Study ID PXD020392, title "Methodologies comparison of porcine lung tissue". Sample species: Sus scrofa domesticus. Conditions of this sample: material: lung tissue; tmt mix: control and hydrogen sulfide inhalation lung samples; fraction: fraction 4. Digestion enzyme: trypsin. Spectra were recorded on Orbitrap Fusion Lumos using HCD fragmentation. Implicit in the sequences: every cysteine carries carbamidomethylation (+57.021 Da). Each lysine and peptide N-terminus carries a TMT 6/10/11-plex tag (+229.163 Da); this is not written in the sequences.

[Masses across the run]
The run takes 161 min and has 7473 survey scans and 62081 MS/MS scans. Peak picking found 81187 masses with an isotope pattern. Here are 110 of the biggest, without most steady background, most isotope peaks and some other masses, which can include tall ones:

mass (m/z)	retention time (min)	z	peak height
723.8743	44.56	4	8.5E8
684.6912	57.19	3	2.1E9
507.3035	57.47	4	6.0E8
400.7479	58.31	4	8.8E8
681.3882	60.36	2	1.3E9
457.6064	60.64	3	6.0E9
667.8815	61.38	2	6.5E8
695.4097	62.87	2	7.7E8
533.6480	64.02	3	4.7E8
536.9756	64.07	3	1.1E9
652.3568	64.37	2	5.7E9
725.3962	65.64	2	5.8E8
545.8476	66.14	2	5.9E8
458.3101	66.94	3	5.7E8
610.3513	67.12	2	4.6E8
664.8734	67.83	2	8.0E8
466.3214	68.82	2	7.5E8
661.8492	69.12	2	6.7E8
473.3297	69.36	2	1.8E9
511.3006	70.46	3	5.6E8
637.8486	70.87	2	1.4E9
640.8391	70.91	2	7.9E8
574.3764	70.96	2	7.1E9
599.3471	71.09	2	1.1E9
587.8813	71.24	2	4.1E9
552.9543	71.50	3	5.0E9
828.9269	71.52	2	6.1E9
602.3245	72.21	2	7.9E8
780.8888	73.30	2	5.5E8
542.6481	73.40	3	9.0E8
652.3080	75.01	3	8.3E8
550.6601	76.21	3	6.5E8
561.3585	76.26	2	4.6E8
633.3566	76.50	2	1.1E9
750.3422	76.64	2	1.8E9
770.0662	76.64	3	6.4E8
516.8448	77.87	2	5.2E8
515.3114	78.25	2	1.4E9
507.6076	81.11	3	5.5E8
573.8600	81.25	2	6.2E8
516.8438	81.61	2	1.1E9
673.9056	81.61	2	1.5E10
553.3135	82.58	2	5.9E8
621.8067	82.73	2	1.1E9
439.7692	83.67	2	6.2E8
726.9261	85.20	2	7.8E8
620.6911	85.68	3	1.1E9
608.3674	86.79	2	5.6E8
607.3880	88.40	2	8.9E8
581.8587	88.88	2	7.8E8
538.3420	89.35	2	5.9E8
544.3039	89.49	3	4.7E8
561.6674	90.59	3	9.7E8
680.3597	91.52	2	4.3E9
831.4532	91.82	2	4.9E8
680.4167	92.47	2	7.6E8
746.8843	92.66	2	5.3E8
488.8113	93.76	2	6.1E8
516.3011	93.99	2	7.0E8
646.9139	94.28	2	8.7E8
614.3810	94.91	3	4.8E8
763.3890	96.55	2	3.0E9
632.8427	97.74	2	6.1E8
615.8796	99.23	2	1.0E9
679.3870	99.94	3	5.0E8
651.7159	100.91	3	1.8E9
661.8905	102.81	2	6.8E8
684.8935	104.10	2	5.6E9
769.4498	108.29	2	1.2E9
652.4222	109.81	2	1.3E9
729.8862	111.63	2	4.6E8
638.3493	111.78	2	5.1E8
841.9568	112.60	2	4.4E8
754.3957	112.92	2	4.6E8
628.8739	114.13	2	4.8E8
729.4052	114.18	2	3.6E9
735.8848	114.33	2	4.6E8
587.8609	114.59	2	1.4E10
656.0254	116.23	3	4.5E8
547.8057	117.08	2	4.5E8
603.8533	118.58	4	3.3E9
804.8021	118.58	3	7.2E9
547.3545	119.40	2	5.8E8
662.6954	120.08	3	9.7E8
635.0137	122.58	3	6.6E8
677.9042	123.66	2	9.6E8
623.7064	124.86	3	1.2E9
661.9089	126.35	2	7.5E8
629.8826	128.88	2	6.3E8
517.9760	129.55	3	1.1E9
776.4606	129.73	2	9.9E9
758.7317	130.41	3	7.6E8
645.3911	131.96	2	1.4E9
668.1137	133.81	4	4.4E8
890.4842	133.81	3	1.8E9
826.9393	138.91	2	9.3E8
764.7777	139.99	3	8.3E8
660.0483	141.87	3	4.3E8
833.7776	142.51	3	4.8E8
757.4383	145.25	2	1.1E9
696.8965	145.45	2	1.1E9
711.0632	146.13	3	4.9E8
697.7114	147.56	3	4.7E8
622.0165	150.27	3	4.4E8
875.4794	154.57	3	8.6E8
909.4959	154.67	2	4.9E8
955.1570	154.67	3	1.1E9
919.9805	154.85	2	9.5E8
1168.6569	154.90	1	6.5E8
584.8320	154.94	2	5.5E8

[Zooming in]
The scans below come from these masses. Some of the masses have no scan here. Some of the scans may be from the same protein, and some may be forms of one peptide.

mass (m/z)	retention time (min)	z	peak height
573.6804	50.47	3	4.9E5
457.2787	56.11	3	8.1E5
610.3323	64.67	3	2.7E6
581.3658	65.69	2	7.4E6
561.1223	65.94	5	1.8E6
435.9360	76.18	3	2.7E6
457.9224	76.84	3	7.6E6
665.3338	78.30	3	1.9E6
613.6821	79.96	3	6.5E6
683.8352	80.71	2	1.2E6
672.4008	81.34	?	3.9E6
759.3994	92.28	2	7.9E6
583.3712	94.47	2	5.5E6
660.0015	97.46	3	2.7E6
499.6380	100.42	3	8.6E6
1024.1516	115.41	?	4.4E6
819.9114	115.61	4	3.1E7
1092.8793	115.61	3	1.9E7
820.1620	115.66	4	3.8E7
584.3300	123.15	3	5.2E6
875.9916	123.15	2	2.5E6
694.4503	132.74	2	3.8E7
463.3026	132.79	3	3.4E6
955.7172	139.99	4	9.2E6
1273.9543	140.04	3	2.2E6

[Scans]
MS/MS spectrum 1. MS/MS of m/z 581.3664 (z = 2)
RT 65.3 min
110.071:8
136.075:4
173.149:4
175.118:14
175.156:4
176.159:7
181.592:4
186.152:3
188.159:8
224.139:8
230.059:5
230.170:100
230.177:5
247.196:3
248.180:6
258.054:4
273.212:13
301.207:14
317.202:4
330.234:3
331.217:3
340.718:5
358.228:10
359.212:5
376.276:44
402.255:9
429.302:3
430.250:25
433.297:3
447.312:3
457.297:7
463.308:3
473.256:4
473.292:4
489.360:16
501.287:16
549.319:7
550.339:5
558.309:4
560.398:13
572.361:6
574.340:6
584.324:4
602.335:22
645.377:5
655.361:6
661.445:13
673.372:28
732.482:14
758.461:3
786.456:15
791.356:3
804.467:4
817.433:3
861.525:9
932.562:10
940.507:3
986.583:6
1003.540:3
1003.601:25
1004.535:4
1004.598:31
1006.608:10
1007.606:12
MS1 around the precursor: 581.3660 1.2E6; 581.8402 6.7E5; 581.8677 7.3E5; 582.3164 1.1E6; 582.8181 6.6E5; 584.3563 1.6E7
Top candidate: AEATALK
Assignment confidence: 0.99
Source protein: DIS3-like exonuclease 2 (DIS3L2, A0A8D1RBY4)
Fragment annotation: intact tag 230.170, a1 273.212, b1 301.207, y5-17^2 358.228, y1 376.276, a2 402.255, b2 430.250, a3 473.292, y2 489.360, b3 501.287, y3 560.398, parent-18^2 572.361, a4 574.340, b4-18 584.324, b4 602.335, a5 645.377, b5-18 655.361, y4 661.445, b5 673.372, y5 732.482, a6 758.461, b6 786.456, y6 861.525

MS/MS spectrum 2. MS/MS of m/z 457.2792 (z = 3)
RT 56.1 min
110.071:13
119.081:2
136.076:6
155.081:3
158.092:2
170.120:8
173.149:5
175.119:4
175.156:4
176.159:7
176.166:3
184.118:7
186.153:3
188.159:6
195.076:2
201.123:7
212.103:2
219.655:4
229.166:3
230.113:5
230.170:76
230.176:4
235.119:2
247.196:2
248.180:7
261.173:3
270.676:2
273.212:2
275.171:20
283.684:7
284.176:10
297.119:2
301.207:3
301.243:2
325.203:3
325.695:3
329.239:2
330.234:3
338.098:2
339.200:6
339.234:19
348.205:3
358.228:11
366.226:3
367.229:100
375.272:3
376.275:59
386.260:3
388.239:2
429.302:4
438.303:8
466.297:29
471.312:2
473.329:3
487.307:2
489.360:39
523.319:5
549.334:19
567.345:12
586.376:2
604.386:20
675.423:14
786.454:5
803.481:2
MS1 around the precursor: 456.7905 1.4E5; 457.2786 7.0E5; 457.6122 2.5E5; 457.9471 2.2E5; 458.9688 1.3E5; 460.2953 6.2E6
Top candidate: HVTQADLK
Assignment confidence: 0.99
Source protein: Ras homolog gene family member T1 (RHOT1, A0A4X1TFZ3)
Fragment annotation: immonium H 110.071, b1^2 184.118, VT internal 201.123, TQ-18 internal 212.103, TQ internal 230.113, intact tag 230.170, b3-18^2 275.171, b3^2 284.176, b4-18^2 339.200, a1 339.234, b4^2 348.205, b1 367.229, y1 376.275, a2 438.303, b2 466.297, y2 489.360, b3-18 549.334, b3 567.345, y3-18 586.376, y3 604.386, y4 675.423, y5-17 786.454, y5 803.481

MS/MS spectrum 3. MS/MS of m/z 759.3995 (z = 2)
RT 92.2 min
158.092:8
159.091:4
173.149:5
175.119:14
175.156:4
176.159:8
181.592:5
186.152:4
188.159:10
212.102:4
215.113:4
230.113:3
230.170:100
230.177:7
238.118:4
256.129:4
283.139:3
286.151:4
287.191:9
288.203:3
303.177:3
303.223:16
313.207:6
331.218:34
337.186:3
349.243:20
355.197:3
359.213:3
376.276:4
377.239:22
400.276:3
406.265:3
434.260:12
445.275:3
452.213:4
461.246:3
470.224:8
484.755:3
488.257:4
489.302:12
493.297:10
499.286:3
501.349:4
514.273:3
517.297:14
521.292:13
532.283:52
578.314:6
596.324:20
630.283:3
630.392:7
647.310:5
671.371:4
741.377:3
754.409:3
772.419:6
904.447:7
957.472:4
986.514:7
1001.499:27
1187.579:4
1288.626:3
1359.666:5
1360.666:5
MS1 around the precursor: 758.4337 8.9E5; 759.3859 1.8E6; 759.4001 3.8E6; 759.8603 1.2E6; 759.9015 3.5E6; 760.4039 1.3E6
Top candidate: TWPGTVDAGTAGR
Assignment confidence: 0.99
Source protein: Scaffold attachment factor B2 (SAFB2, A0A5G2RHL1)
Fragment annotation: y1-17 158.092, immonium W 159.091, y1 175.119, AGT-18 internal 212.102, y2-17 215.113, AGT internal 230.113, intact tag 230.170, PGT-18 internal 238.118, PGT internal 256.129, y3-17 286.151, y3 303.177, a1 303.223, b1 331.218, PGTV internal 355.197, y5 461.246, PGTVD internal 470.224, a2 489.302, b2-18 499.286, y6-18 514.273, b2 517.297, y6 532.283, y7-17 630.283, y7 647.310, b4 671.371, b5-18 754.409, b5 772.419, y10 904.447, b7 986.514, y11 1001.499, y12 1187.579

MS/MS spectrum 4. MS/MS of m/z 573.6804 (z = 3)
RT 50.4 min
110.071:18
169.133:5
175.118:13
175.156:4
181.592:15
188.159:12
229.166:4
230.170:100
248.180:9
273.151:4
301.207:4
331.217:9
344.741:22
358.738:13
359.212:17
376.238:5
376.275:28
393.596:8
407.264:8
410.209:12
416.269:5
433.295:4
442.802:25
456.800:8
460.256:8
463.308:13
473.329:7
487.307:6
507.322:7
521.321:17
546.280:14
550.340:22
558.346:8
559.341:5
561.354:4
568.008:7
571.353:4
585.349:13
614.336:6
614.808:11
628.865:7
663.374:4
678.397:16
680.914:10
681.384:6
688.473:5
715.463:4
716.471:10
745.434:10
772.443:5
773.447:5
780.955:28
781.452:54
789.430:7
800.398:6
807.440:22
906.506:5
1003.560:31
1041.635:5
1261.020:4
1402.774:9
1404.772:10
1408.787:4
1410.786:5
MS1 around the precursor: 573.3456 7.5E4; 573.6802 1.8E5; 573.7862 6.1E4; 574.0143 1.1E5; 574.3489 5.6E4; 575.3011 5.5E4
Top candidate: EKPVEQSSK
Assignment confidence: 0.99
Source protein: Scaffold attachment factor B2 (SAFB2, A0A5G2RHL1)
Fragment annotation: intact tag 230.170, a1 331.217, b2^2 358.738, b1 359.212, y1 376.275, b3^2 407.264, b4^2 456.800, y2 463.308, b5^2 521.321, y3 550.340, parent-17^3 568.008, b6^2 585.349, b7^2 628.865, b8-18^2 663.374, y4 678.397, y8^2 680.914, a2 688.473, b2 716.471, y5-18 789.430, y5 807.440, y6 906.506, y7 1003.560, b5 1041.635

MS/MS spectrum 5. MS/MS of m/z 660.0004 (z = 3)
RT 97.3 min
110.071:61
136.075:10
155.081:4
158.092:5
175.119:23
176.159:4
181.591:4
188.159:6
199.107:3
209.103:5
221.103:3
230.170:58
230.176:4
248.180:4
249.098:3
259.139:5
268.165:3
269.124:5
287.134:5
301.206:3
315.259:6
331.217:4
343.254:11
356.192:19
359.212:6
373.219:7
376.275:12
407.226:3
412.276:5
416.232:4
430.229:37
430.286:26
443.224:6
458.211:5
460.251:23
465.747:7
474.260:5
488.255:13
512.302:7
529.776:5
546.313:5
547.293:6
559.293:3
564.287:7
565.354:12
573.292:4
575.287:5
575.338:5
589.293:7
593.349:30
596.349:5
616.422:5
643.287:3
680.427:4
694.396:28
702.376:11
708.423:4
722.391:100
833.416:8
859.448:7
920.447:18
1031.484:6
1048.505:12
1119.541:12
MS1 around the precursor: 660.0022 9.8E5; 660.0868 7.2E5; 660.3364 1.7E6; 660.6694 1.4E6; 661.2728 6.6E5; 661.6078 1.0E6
Top candidate: LSYEHAQSMIESPTR
Assignment confidence: 0.99
Source protein: DIS3-like exonuclease 2 (DIS3L2, A0A8D1RBY4)
Fragment annotation: immonium H 110.071, immonium Y 136.075, y1-17 158.092, y1 175.119, PT internal 199.107, HA internal 209.103, intact tag 230.170, y2-17 259.139, AQS-18 internal 269.124, AQS internal 287.134, a1 315.259, b1 343.254, y3-17 356.192, y3 373.219, b2-18 412.276, b5^2 430.229, b2 430.286, y4-17 443.224, y4 460.251, b6^2 465.747, b7^2 529.776, b8-18^2 564.287, a3 565.354, b8^2 573.292, b3-18 575.338, y5 589.293, b3 593.349, a4 694.396, y6 702.376, b4 722.391, y7 833.416, b5 859.448, y8 920.447, y9-17 1031.484, y9 1048.505, y10 1119.541

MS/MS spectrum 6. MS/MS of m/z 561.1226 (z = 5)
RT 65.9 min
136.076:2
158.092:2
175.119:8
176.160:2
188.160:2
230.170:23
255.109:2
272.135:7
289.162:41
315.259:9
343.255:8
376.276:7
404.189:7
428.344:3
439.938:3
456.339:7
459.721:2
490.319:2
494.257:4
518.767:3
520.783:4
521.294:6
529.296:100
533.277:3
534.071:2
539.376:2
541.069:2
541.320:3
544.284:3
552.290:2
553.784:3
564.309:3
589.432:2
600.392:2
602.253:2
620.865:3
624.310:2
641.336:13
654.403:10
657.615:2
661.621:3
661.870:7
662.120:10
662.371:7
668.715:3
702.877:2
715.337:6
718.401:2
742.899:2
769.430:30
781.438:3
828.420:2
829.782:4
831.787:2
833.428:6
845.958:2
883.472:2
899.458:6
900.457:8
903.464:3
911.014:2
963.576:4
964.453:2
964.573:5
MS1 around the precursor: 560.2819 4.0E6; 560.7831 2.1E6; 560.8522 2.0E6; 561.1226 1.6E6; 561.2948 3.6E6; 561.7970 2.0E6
Top candidate: KEEKDEDELKPGPTNR
Assignment confidence: 0.90
Source protein: Scaffold attachment factor B2 (SAFB2, A0A5G2RHL1)
Fragment annotation: y1-17 158.092, y1 175.119, intact tag 230.170, y2-17 272.135, y2 289.162, b5^3 439.938, b7^3 521.294, y5 544.284, b8^3 564.309, ELK internal 600.392, y9^2 620.865, y6-17 624.310, y6 641.336, y11^2 742.899, b7^2 781.438, b8^2 845.958

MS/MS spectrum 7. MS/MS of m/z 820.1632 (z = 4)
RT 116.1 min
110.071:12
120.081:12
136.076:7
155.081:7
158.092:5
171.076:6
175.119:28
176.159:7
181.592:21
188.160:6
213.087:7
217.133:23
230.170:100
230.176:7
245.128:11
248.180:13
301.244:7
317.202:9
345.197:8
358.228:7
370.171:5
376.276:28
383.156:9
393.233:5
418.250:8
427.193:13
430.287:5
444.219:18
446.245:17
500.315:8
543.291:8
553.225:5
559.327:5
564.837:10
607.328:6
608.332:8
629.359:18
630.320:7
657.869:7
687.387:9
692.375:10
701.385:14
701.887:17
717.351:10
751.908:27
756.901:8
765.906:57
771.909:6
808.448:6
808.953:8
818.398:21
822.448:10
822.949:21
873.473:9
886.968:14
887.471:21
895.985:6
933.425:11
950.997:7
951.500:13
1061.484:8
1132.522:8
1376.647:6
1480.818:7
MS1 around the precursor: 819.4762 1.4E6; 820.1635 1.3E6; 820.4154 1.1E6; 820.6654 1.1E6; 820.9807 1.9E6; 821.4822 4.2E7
Top candidate: SEPVKEEGSELEQPFAQDTSSVGPDR selected as M+1
Assignment confidence: 0.99
Source protein: Scaffold attachment factor B2 (SAFB2, A0A5G2RHL1)
Fragment annotation: immonium F 120.081, GP internal 155.081, y1-17 158.092, y1 175.119, PD internal 213.087, PF-28 internal 217.133, intact tag 230.170, PF internal 245.128, b1 317.202, y3-17 370.171, a2 418.250, y4-17 427.193, y4 444.219, b2 446.245, b5^2 500.315, b6^2 564.837, b7^2 629.359, y6 630.320, b8^2 657.869, b9-18^2 692.375, b9^2 701.385, b9^2 isotope 701.887, y7 717.351, b10-18^2 756.901, b10^2 765.906, y8 818.398, b11^2 822.448, b11^2 isotope 822.949, b12^2 886.968, b12^2 isotope 887.471, y9 933.425, b13^2 950.997, b13^2 isotope 951.500, y10 1061.484, y11 1132.522, y13 1376.647

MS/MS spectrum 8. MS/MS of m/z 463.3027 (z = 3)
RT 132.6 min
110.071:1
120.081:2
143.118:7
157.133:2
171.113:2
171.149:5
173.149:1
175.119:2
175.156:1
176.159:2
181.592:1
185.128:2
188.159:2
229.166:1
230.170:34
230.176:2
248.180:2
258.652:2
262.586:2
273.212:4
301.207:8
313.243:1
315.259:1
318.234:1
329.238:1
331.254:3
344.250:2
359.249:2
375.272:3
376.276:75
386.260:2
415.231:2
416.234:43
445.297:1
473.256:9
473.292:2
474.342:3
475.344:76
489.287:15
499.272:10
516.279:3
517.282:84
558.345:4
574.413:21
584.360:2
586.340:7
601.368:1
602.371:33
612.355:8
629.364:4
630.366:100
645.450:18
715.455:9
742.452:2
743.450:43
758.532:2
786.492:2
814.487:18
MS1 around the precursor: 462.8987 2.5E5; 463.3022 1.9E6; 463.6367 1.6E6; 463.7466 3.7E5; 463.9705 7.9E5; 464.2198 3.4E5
Top candidate: ADTLLAVVK
Assignment confidence: 0.99
Source protein: Scaffold attachment factor B2 (SAFB2, A0A5G2RHL1)
Fragment annotation: AV-28 internal 143.118, LA-28 internal 157.133, AV internal 171.113, LA internal 185.128, intact tag 230.170, a1 273.212, b1 301.207, y1-17 359.249, y1 376.276, b2 416.234, y2 475.344, a3 489.287, b3-18 499.272, b3 517.282, y3 574.413, a4 602.371, b4-18 612.355, b4 630.366, y4 645.450, a5 715.455, b5 743.450, y5 758.532, a6 786.492, b6 814.487

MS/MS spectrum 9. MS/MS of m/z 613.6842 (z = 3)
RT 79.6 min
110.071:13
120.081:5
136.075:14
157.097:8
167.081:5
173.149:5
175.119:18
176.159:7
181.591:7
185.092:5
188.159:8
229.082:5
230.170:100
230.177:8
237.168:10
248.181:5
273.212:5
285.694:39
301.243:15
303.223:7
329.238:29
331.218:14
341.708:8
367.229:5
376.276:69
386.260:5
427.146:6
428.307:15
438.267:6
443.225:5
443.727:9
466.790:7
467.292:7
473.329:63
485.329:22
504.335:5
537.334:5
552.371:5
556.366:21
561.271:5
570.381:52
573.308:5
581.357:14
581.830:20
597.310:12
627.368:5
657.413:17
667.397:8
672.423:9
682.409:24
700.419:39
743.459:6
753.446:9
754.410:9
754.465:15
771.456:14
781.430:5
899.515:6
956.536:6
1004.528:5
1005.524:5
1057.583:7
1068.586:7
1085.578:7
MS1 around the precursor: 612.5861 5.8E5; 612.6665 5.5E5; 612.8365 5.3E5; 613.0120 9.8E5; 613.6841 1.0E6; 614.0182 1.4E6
Top candidate: VVGAGSAQGEPSPPK
Assignment confidence: 0.99
Source protein: Tyrosine-protein phosphatase non-receptor type (PTPN1, A0A8D0SH29)
Fragment annotation: VG internal 157.097, PS-18 internal 167.081, PS internal 185.092, intact tag 230.170, y2^2 237.168, y3^2 285.694, a1 301.243, b1 329.238, y1 376.276, b2 428.307, y2 473.329, b3 485.329, y3-18 552.371, b4 556.366, y3 570.381, y4 657.413, a6 672.423, b6-18 682.409, b6 700.419, a7 743.459, b7-18 753.446, y5 754.465, b7 771.456, b8 899.515, b9 956.536, a10 1057.583, y8 1068.586, b10 1085.578

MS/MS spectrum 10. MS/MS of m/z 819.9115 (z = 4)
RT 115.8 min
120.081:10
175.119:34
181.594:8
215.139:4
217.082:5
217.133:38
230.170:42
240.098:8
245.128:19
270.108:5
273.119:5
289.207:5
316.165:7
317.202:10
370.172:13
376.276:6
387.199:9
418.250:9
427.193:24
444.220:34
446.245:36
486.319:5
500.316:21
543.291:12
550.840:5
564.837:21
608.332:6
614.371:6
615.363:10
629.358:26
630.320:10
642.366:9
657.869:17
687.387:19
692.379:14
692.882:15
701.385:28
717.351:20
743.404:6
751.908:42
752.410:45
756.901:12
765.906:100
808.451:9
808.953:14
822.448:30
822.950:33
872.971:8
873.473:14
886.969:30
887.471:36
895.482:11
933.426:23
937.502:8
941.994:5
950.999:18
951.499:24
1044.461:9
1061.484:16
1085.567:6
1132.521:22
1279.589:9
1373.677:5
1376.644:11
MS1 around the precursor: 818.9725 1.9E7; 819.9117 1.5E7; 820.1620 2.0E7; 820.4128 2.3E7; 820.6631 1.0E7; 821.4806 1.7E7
Top candidate: SEPVKEEGSELEQPFAQDTSSVGPDR
Assignment confidence: 0.99
Source protein: Scaffold attachment factor B2 (SAFB2, A0A5G2RHL1)
Fragment annotation: immonium F 120.081, y1 175.119, SE internal 217.082, PF-28 internal 217.133, intact tag 230.170, PF internal 245.128, GPD internal 270.108, y2-17 273.119, a1 289.207, PFA internal 316.165, b1 317.202, y3-17 370.172, y3 387.199, a2 418.250, y4-17 427.193, y4 444.220, b2 446.245, b5^2 500.316, b6^2 564.837, a4 614.371, b7^2 629.358, y6 630.320, b4 642.366, b8^2 657.869, b9-18^2 692.379, b9-18^2 isotope 692.882, b9^2 701.385, y7 717.351, b10-18^2 756.901, b10^2 765.906, b11^2 822.448, b11^2 isotope 822.950, b12^2 886.969, b12^2 isotope 887.471, y9 933.426, b13-18^2 941.994, b13^2 950.999, b13^2 isotope 951.499, y10-17 1044.461, y10 1061.484, y11 1132.521, y12 1279.589, y13 1376.644

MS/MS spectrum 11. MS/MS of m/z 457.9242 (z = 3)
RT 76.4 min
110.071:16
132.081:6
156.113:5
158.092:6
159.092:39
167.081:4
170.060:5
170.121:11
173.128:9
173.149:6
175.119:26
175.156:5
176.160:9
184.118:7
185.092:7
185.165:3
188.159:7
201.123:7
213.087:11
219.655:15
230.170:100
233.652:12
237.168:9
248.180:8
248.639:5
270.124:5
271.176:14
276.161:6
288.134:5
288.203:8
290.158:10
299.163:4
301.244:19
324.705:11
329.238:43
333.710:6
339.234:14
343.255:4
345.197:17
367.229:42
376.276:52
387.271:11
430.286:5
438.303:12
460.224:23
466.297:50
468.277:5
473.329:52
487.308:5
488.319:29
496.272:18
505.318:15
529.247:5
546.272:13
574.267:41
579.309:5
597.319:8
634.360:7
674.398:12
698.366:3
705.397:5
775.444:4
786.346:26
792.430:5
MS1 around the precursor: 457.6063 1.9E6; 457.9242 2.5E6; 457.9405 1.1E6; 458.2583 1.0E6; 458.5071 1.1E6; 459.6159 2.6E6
Top candidate: HETTWTVLR
Assignment confidence: 0.99
Source protein: Ras homolog gene family member T1 (RHOT1, A0A4X1TFZ3)
Fragment annotation: immonium H 110.071, y1-17 158.092, immonium W 159.092, y1 175.119, b1^2 184.118, intact tag 230.170, b2^2 248.639, y2-17 271.176, y2 288.203, b3-18^2 290.158, b3^2 299.163, a1 339.234, b1 367.229, y3 387.271, a2 468.277, y4 488.319, b2 496.272, b3-18 579.309, b3 597.319, y5 674.398, b4 698.366, y6 775.444

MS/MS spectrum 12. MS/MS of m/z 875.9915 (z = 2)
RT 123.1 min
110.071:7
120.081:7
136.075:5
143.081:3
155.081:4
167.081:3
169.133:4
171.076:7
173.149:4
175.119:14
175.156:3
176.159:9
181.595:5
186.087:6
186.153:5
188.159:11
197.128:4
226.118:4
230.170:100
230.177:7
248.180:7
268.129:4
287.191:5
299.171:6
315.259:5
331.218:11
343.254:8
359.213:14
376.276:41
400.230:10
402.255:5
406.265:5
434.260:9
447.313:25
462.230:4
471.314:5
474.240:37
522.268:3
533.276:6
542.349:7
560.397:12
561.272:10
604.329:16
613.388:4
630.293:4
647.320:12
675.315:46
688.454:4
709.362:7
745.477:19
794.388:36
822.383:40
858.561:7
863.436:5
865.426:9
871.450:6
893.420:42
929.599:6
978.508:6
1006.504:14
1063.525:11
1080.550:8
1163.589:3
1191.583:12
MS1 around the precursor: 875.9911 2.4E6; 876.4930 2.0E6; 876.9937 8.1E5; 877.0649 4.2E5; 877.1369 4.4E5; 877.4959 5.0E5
Top candidate: EDSNFALGQLAK
Assignment confidence: 0.99
Source protein: DIS3-like exonuclease 2 (DIS3L2, A0A8D1RBY4)
Fragment annotation: immonium F 120.081, GQ internal 186.087, intact tag 230.170, LGQ internal 299.171, a1 331.218, b1 359.213, y1 376.276, y2 447.313, b2 474.240, a3 533.276, y3 560.397, b3 561.272, a4 647.320, b4 675.315, y4 688.454, y5 745.477, a5 794.388, b5 822.383, y6 858.561, a6 865.426, b6 893.420, y7 929.599, a7 978.508, b7 1006.504, b8 1063.525, a9 1163.589, b9 1191.583

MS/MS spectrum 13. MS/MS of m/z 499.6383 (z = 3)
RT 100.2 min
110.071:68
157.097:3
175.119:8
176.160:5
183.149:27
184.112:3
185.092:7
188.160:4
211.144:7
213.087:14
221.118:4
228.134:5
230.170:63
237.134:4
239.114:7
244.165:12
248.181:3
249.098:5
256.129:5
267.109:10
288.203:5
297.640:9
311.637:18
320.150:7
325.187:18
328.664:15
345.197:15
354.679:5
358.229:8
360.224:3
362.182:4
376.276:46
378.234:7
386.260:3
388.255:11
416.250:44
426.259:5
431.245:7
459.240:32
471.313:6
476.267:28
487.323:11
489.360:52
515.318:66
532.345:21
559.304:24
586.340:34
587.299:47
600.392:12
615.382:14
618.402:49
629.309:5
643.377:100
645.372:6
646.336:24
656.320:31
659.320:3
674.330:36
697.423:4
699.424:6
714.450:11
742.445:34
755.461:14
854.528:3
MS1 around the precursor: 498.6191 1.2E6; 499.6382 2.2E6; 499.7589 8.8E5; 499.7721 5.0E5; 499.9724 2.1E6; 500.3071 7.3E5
Top candidate: WVQVHELK
Assignment confidence: 0.99
Source protein: Actin related protein 2/3 complex subunit 1B (A0A8D1JF65)
Fragment annotation: immonium H 110.071, VQ internal 228.134, intact tag 230.170, VH internal 237.134, HE-28 internal 239.114, HE-18 internal 249.098, HE internal 267.109, y1 376.276, y4^2 378.234, a1 388.255, b1 416.250, b5-18^2 431.245, a2 487.323, y2 489.360, b2 515.318, y3-18 600.392, a3 615.382, y3 618.402, b3 643.377, a4 714.450, b4 742.445, y4 755.461, y5 854.528

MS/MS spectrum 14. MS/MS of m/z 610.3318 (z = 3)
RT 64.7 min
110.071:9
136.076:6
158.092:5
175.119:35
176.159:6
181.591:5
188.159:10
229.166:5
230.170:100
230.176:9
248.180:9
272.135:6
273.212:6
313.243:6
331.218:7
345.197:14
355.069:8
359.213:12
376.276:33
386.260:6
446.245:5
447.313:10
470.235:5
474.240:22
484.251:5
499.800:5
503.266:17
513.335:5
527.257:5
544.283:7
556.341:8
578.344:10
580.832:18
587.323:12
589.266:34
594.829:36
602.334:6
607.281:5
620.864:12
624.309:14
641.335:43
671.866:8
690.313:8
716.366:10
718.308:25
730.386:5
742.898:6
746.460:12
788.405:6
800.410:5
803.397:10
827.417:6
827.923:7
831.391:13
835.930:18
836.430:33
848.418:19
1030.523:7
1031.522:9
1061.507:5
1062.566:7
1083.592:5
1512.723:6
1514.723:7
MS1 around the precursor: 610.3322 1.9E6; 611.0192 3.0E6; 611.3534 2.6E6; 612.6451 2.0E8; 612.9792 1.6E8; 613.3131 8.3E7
Against scan 6, the neutral mass is about 972.60 Da lighter. The peaks in common include that scan's y1, y5, y6, y9^2 and y11^2.
Top candidate: DEDELKPGPTNR
Assignment confidence: 0.99
Source protein: Scaffold attachment factor B2 (SAFB2, A0A5G2RHL1)
Fragment annotation: y1-17 158.092, y1 175.119, intact tag 230.170, y2-17 272.135, b1 345.197, a2 446.245, y4-17 470.235, b2 474.240, y7^2 499.800, y5-17 527.257, y5 544.283, y8^2 556.341, b3 589.266, b6^2 594.829, y9^2 620.864, y6-17 624.309, y6 641.335, b8^2 671.866, a4 690.313, b4 718.308, y11^2 742.898, a5 803.397, b5 831.391

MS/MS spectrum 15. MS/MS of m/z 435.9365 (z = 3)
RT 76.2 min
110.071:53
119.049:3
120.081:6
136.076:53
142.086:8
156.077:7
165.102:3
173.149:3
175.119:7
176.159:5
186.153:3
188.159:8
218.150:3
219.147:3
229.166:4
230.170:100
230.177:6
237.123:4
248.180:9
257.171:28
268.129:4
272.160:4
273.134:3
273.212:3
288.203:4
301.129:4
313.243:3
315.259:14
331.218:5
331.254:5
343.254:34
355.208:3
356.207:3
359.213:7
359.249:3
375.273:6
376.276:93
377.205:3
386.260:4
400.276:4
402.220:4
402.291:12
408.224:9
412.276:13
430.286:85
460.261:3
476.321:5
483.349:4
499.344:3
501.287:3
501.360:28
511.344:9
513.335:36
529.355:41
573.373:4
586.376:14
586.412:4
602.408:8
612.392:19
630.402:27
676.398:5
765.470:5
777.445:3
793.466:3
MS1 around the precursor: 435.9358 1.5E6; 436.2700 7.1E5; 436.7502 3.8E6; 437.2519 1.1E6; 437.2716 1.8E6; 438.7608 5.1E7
Top candidate: LSVTYHK
Assignment confidence: 0.99
Source protein: Maltase-glucoamylase (MGAM, A0A4X1V3Y2)
Fragment annotation: immonium H 110.071, immonium Y 136.076, intact tag 230.170, y2^2 257.171, YH-28 internal 273.134, YH internal 301.129, a1 315.259, b1 343.254, y1-17 359.249, y1 376.276, a2 402.291, b2-18 412.276, b2 430.286, a3 501.360, b3-18 511.344, y2 513.335, b3 529.355, a4 602.408, b4-18 612.392, b4 630.402, y3 676.398, a5 765.470, y4 777.445, b5 793.466

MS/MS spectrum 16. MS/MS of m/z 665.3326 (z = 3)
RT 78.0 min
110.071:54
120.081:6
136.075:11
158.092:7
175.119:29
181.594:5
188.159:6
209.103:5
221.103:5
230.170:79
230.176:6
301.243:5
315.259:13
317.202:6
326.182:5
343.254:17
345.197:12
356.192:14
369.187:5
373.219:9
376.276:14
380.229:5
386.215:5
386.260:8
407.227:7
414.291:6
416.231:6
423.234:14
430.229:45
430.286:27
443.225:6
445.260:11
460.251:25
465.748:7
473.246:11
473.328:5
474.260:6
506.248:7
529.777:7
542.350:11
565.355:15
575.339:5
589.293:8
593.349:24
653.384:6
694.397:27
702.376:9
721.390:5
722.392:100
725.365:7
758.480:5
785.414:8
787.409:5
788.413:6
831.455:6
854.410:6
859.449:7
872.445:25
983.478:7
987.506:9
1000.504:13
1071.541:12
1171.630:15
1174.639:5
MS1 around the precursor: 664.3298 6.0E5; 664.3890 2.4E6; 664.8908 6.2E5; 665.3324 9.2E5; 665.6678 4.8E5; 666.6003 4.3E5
Relative to scan 5, this peptide measures about 16.00 Da heavier. The peaks in common include that scan's b5^2, b6^2, b7^2, y1, y3, y4, y5 and y6.
Top candidate: LSYEHAQSM[Oxidation]IESPTR
Assignment confidence: 0.99
Source protein: DIS3-like exonuclease 2 (DIS3L2, A0A8D1RBY4)
Fragment annotation: immonium H 110.071, immonium Y 136.075, y1-17 158.092, y1 175.119, HA internal 209.103, intact tag 230.170, a1 315.259, b1 343.254, y3-17 356.192, y3 373.219, b5^2 430.229, b2 430.286, y4-17 443.225, y4 460.251, b6^2 465.748, b7^2 529.777, a3 565.355, b3-18 575.339, y5 589.293, b3 593.349, a4 694.397, y6 702.376, b4 722.392, y7-64 785.414, a5 831.455, b5 859.449, y8-64 872.445, y9-64 1000.504, y10-64 1071.541

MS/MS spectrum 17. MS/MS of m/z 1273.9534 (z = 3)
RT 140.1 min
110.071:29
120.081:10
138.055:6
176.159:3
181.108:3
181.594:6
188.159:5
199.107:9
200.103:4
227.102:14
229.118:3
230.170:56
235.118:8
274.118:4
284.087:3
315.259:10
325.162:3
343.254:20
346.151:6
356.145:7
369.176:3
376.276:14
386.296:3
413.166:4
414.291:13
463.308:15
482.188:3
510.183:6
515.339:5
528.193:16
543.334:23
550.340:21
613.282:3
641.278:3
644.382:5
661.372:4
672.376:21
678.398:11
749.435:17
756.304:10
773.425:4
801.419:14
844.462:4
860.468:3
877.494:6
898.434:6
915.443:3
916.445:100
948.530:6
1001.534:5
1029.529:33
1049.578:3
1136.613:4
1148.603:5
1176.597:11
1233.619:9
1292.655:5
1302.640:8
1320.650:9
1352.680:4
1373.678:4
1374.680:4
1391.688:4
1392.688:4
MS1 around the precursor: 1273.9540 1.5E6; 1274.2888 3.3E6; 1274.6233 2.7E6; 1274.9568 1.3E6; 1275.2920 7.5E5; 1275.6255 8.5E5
Top candidate: LAEEEDLFGSAHPEEGDLDLASESTAQAQSSK
Assignment confidence: 0.99
Source protein: Scaffold attachment factor B2 (SAFB2, A0A5G2RHL1)
Fragment annotation: immonium H 110.071, immonium F 120.081, PE-28 internal 199.107, AQ internal 200.103, PE internal 227.102, DL internal 229.118, intact tag 230.170, HP internal 235.118, a1 315.259, b1 343.254, PEE internal 356.145, y1 376.276, a2 386.296, PEEG internal 413.166, b2 414.291, y2 463.308, a3 515.339, PEEGD internal 528.193, b3 543.334, y3 550.340, PEEGDL internal 641.278, a4 644.382, y4-17 661.372, b4 672.376, y4 678.398, y5 749.435, a5 773.425, b5 801.419, y6-17 860.468, y6 877.494, b6-18 898.434, b6 916.445, y7 948.530, a7 1001.534, b7 1029.529, y8 1049.578, y9 1136.613, a8 1148.603, b8 1176.597, b9 1233.619, a10 1292.655, b10-18 1302.640, b10 1320.650, y11 1352.680, b11-18 1373.678, b11-18 isotope 1374.680, b11 1391.688, b11 isotope 1392.688

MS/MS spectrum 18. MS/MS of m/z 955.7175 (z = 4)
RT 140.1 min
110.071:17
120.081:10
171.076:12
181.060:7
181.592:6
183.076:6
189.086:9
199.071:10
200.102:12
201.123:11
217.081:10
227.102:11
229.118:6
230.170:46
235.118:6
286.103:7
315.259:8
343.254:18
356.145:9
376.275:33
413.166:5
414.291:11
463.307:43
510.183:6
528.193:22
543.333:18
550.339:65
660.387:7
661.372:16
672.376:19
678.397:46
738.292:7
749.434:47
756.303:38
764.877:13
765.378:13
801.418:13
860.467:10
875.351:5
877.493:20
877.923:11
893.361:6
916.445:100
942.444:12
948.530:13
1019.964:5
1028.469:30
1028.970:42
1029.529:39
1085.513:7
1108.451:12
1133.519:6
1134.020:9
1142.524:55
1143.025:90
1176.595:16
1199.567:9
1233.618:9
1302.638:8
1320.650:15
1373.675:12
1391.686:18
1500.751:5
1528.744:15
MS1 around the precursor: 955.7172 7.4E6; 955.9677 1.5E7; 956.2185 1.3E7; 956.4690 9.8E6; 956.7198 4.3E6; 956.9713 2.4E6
The same neutral mass as scan 17, at another charge and at about the same time. Recurring here: that scan's b11, y1, y2, y3, y4, y5, y6 and y7.
Top candidate: LAEEEDLFGSAHPEEGDLDLASESTAQAQSSK
Assignment confidence: 0.99
Source protein: Scaffold attachment factor B2 (SAFB2, A0A5G2RHL1)
Fragment annotation: immonium H 110.071, immonium F 120.081, ST-18 internal 171.076, ST internal 189.086, SE-18 internal 199.071, AQ internal 200.102, DL-28 internal 201.123, SE internal 217.081, PE internal 227.102, DL internal 229.118, intact tag 230.170, HP internal 235.118, a1 315.259, b1 343.254, PEE internal 356.145, y1 376.275, PEEG internal 413.166, b2 414.291, y2 463.307, PEEGD internal 528.193, b3 543.333, y3 550.339, y4-18 660.387, y4-17 661.372, b4 672.376, y4 678.397, y5 749.434, b12^2 764.877, b12^2 isotope 765.378, b5 801.418, y6-17 860.467, y6 877.493, b14^2 877.923, b6 916.445, b15^2 942.444, y7 948.530, b17^2 1028.469, b17^2 isotope 1028.970, b7 1029.529, b19-18^2 1133.519, b19-18^2 isotope 1134.020, b19^2 1142.524, b19^2 isotope 1143.025, b8 1176.595, b9 1233.618, b10-18 1302.638, b10 1320.650, b11-18 1373.675, b11 1391.686, a12 1500.751, b12 1528.744

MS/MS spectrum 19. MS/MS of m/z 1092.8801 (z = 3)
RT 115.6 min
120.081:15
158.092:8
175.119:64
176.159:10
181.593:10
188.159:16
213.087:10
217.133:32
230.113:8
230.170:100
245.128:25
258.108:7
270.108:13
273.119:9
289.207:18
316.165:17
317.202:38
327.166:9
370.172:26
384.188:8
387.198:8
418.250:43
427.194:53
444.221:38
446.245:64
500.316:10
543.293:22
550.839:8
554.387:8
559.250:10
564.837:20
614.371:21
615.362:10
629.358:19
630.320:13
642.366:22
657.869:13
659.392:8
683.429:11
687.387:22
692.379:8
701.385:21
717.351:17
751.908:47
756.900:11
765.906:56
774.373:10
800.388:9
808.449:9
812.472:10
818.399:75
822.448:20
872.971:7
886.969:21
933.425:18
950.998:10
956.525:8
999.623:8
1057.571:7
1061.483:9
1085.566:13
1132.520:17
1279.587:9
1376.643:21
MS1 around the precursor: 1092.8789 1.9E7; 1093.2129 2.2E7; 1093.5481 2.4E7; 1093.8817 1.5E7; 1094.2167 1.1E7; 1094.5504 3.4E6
The same neutral mass as scan 10, at another charge and at about the same time. Shared peaks include that scan's y4, y6, y7, y9, y10, y11, y12 and y13.
Top candidate: SEPVKEEGSELEQPFAQDTSSVGPDR
Assignment confidence: 0.99
Source protein: Scaffold attachment factor B2 (SAFB2, A0A5G2RHL1)
Fragment annotation: immonium F 120.081, y1-17 158.092, y1 175.119, PD internal 213.087, PF-28 internal 217.133, EQ-28 internal 230.113, intact tag 230.170, PF internal 245.128, EQ internal 258.108, GPD internal 270.108, y2-17 273.119, a1 289.207, PFA internal 316.165, b1 317.202, y3-17 370.172, y3 387.198, a2 418.250, y4-17 427.194, y4 444.221, b2 446.245, b5^2 500.316, b3 543.293, PVK internal 554.387, PFAQD internal 559.250, b6^2 564.837, a4 614.371, b7^2 629.358, y6 630.320, b4 642.366, b8^2 657.869, EPVK internal 683.429, b9-18^2 692.379, b9^2 701.385, y7 717.351, b10-18^2 756.900, b10^2 765.906, y8-18 800.388, PVKEE internal 812.472, y8 818.399, b11^2 822.448, b12^2 886.969, y9 933.425, b13^2 950.998, b5 999.623, y10 1061.483, y11 1132.520, y12 1279.587, y13 1376.643

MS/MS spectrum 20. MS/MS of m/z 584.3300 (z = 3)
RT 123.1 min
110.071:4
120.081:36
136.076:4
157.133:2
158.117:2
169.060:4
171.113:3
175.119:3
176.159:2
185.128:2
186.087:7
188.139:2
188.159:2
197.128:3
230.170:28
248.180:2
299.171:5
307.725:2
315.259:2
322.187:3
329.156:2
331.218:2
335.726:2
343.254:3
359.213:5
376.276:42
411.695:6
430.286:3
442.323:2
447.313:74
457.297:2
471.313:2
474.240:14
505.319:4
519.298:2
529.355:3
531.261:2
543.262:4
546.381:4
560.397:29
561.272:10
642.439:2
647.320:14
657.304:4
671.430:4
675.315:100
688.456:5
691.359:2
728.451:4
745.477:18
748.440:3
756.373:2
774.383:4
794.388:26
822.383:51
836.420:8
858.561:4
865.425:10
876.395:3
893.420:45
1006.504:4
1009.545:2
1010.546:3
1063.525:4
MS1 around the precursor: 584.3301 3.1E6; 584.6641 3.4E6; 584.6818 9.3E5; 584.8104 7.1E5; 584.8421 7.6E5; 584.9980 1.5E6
Same neutral mass as scan 12, at another charge and at about the same time. Shared peaks include that scan's b7, b8, y1, y2, y3, y4, y5 and y6.
Top candidate: EDSNFALGQLAK
Assignment confidence: 0.99
Source protein: DIS3-like exonuclease 2 (DIS3L2, A0A8D1RBY4)
Fragment annotation: immonium F 120.081, AL-28 internal 157.133, LG internal 171.113, AL internal 185.128, GQ internal 186.087, intact tag 230.170, LGQ internal 299.171, a1 331.218, b1 359.213, y1 376.276, y2-17 430.286, y2 447.313, b2 474.240, b3-18 543.262, y3 560.397, b3 561.272, a4 647.320, b4-18 657.304, y4-17 671.430, b4 675.315, y4 688.456, y5-17 728.451, y5 745.477, a5 794.388, b5 822.383, y6 858.561, a6 865.425, b6-17 876.395, b6 893.420, b7 1006.504, b8 1063.525

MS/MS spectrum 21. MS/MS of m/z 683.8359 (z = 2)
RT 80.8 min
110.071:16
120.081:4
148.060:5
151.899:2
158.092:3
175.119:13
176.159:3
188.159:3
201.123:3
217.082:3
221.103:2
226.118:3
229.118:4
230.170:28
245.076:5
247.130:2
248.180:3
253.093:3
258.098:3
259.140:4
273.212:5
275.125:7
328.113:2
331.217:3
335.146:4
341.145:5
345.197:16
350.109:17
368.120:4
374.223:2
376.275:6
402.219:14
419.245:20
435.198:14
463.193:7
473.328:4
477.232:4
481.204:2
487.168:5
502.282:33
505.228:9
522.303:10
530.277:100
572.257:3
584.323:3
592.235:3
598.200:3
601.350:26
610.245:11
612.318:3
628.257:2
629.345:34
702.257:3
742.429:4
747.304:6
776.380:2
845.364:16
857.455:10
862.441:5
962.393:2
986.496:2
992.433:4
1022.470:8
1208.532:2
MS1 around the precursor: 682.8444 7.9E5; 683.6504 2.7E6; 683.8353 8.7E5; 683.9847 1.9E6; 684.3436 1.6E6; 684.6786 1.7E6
Top candidate: DCPQDFVTR
Assignment confidence: 0.99
Source protein: DIS3-like exonuclease 2 (DIS3L2, A0A8D1RBY4)
Fragment annotation: immonium F 120.081, y1-17 158.092, y1 175.119, intact tag 230.170, y2-17 259.140, b1 345.197, a2 477.232, b2 505.228, y4 522.303, b5 845.364, y7 862.441, b6 992.433, y8 1022.470

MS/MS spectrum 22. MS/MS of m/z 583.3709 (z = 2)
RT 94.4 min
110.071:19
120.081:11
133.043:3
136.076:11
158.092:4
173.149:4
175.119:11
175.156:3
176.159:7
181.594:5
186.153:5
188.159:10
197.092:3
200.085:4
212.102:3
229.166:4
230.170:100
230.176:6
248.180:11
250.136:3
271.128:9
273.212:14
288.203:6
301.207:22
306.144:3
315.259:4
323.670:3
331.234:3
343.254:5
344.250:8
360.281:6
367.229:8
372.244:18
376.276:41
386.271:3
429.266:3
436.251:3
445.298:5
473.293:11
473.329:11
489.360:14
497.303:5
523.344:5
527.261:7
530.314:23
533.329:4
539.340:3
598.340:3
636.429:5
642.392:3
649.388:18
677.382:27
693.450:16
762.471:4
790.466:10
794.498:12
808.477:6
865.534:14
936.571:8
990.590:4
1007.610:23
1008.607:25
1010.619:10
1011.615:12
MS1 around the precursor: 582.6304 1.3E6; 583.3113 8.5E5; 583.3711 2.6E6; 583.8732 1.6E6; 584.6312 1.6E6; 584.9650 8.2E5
Top candidate: AATGFLK
Assignment confidence: 0.99
Source protein: DIS3-like exonuclease 2 (DIS3L2, A0A8D1RBY4)
Fragment annotation: immonium F 120.081, intact tag 230.170, a1 273.212, b1 301.207, TGF internal 306.144, a2 344.250, b2 372.244, y1 376.276, a3 445.298, b3 473.293, y2 489.360, b4 530.314, y3 636.429, a5 649.388, b5 677.382, y4 693.450, a6 762.471, b6 790.466, y5 794.498, y6 865.534

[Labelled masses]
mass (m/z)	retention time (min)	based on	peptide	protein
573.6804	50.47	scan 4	EKPVEQSSK	SAFB2
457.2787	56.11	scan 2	HVTQADLK	RHOT1
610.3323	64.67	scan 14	DEDELKPGPTNR	SAFB2
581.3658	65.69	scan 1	AEATALK	DIS3L2
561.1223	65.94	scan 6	KEEKDEDELKPGPTNR	SAFB2
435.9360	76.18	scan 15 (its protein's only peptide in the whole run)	LSVTYHK	MGAM (rests on one peptide)
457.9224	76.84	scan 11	HETTWTVLR	RHOT1
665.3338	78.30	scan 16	LSYEHAQSM[Oxidation]IESPTR	DIS3L2
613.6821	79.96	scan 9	VVGAGSAQGEPSPPK	PTPN1
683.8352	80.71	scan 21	DCPQDFVTR	DIS3L2
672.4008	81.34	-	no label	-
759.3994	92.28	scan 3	TWPGTVDAGTAGR	SAFB2
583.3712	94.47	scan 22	AATGFLK	DIS3L2
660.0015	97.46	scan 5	LSYEHAQSMIESPTR	DIS3L2
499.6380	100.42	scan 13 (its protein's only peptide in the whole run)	WVQVHELK	Actin related protein 2/3 complex subunit 1B (A0A8D1JF65) (rests on one peptide)
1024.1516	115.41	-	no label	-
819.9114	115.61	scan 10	SEPVKEEGSELEQPFAQDTSSVGPDR	SAFB2
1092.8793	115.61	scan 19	SEPVKEEGSELEQPFAQDTSSVGPDR	SAFB2
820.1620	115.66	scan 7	SEPVKEEGSELEQPFAQDTSSVGPDR selected as M+1	SAFB2
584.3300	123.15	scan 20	EDSNFALGQLAK	DIS3L2
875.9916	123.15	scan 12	EDSNFALGQLAK	DIS3L2
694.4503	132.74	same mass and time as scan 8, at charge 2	ADTLLAVVK	SAFB2
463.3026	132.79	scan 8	ADTLLAVVK	SAFB2
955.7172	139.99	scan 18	LAEEEDLFGSAHPEEGDLDLASESTAQAQSSK	SAFB2
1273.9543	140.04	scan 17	LAEEEDLFGSAHPEEGDLDLASESTAQAQSSK	SAFB2

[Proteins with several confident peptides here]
- Scans 1, 5, 12, 16, 20, 21 and 22: 5 peptides of DIS3-like exonuclease 2 (DIS3L2, A0A8D1RBY4). These scans cover residues 246-252, 284-292, 310-321, 492-506 and 846-852 of its 936 residues.
- Scans 2 and 11: 2 peptides of Ras homolog gene family member T1 (RHOT1, A0A4X1TFZ3). These scans cover residues 379-387 and 817-824 of its 854 residues.
- Scans 3, 4, 6, 7, 8, 10, 14, 17, 18 and 19: 7 peptides of Scaffold attachment factor B2 (SAFB2, A0A5G2RHL1). These scans cover residues 227-252, 254-294, 315-323, 543-558 and 862-874 of its 976 residues.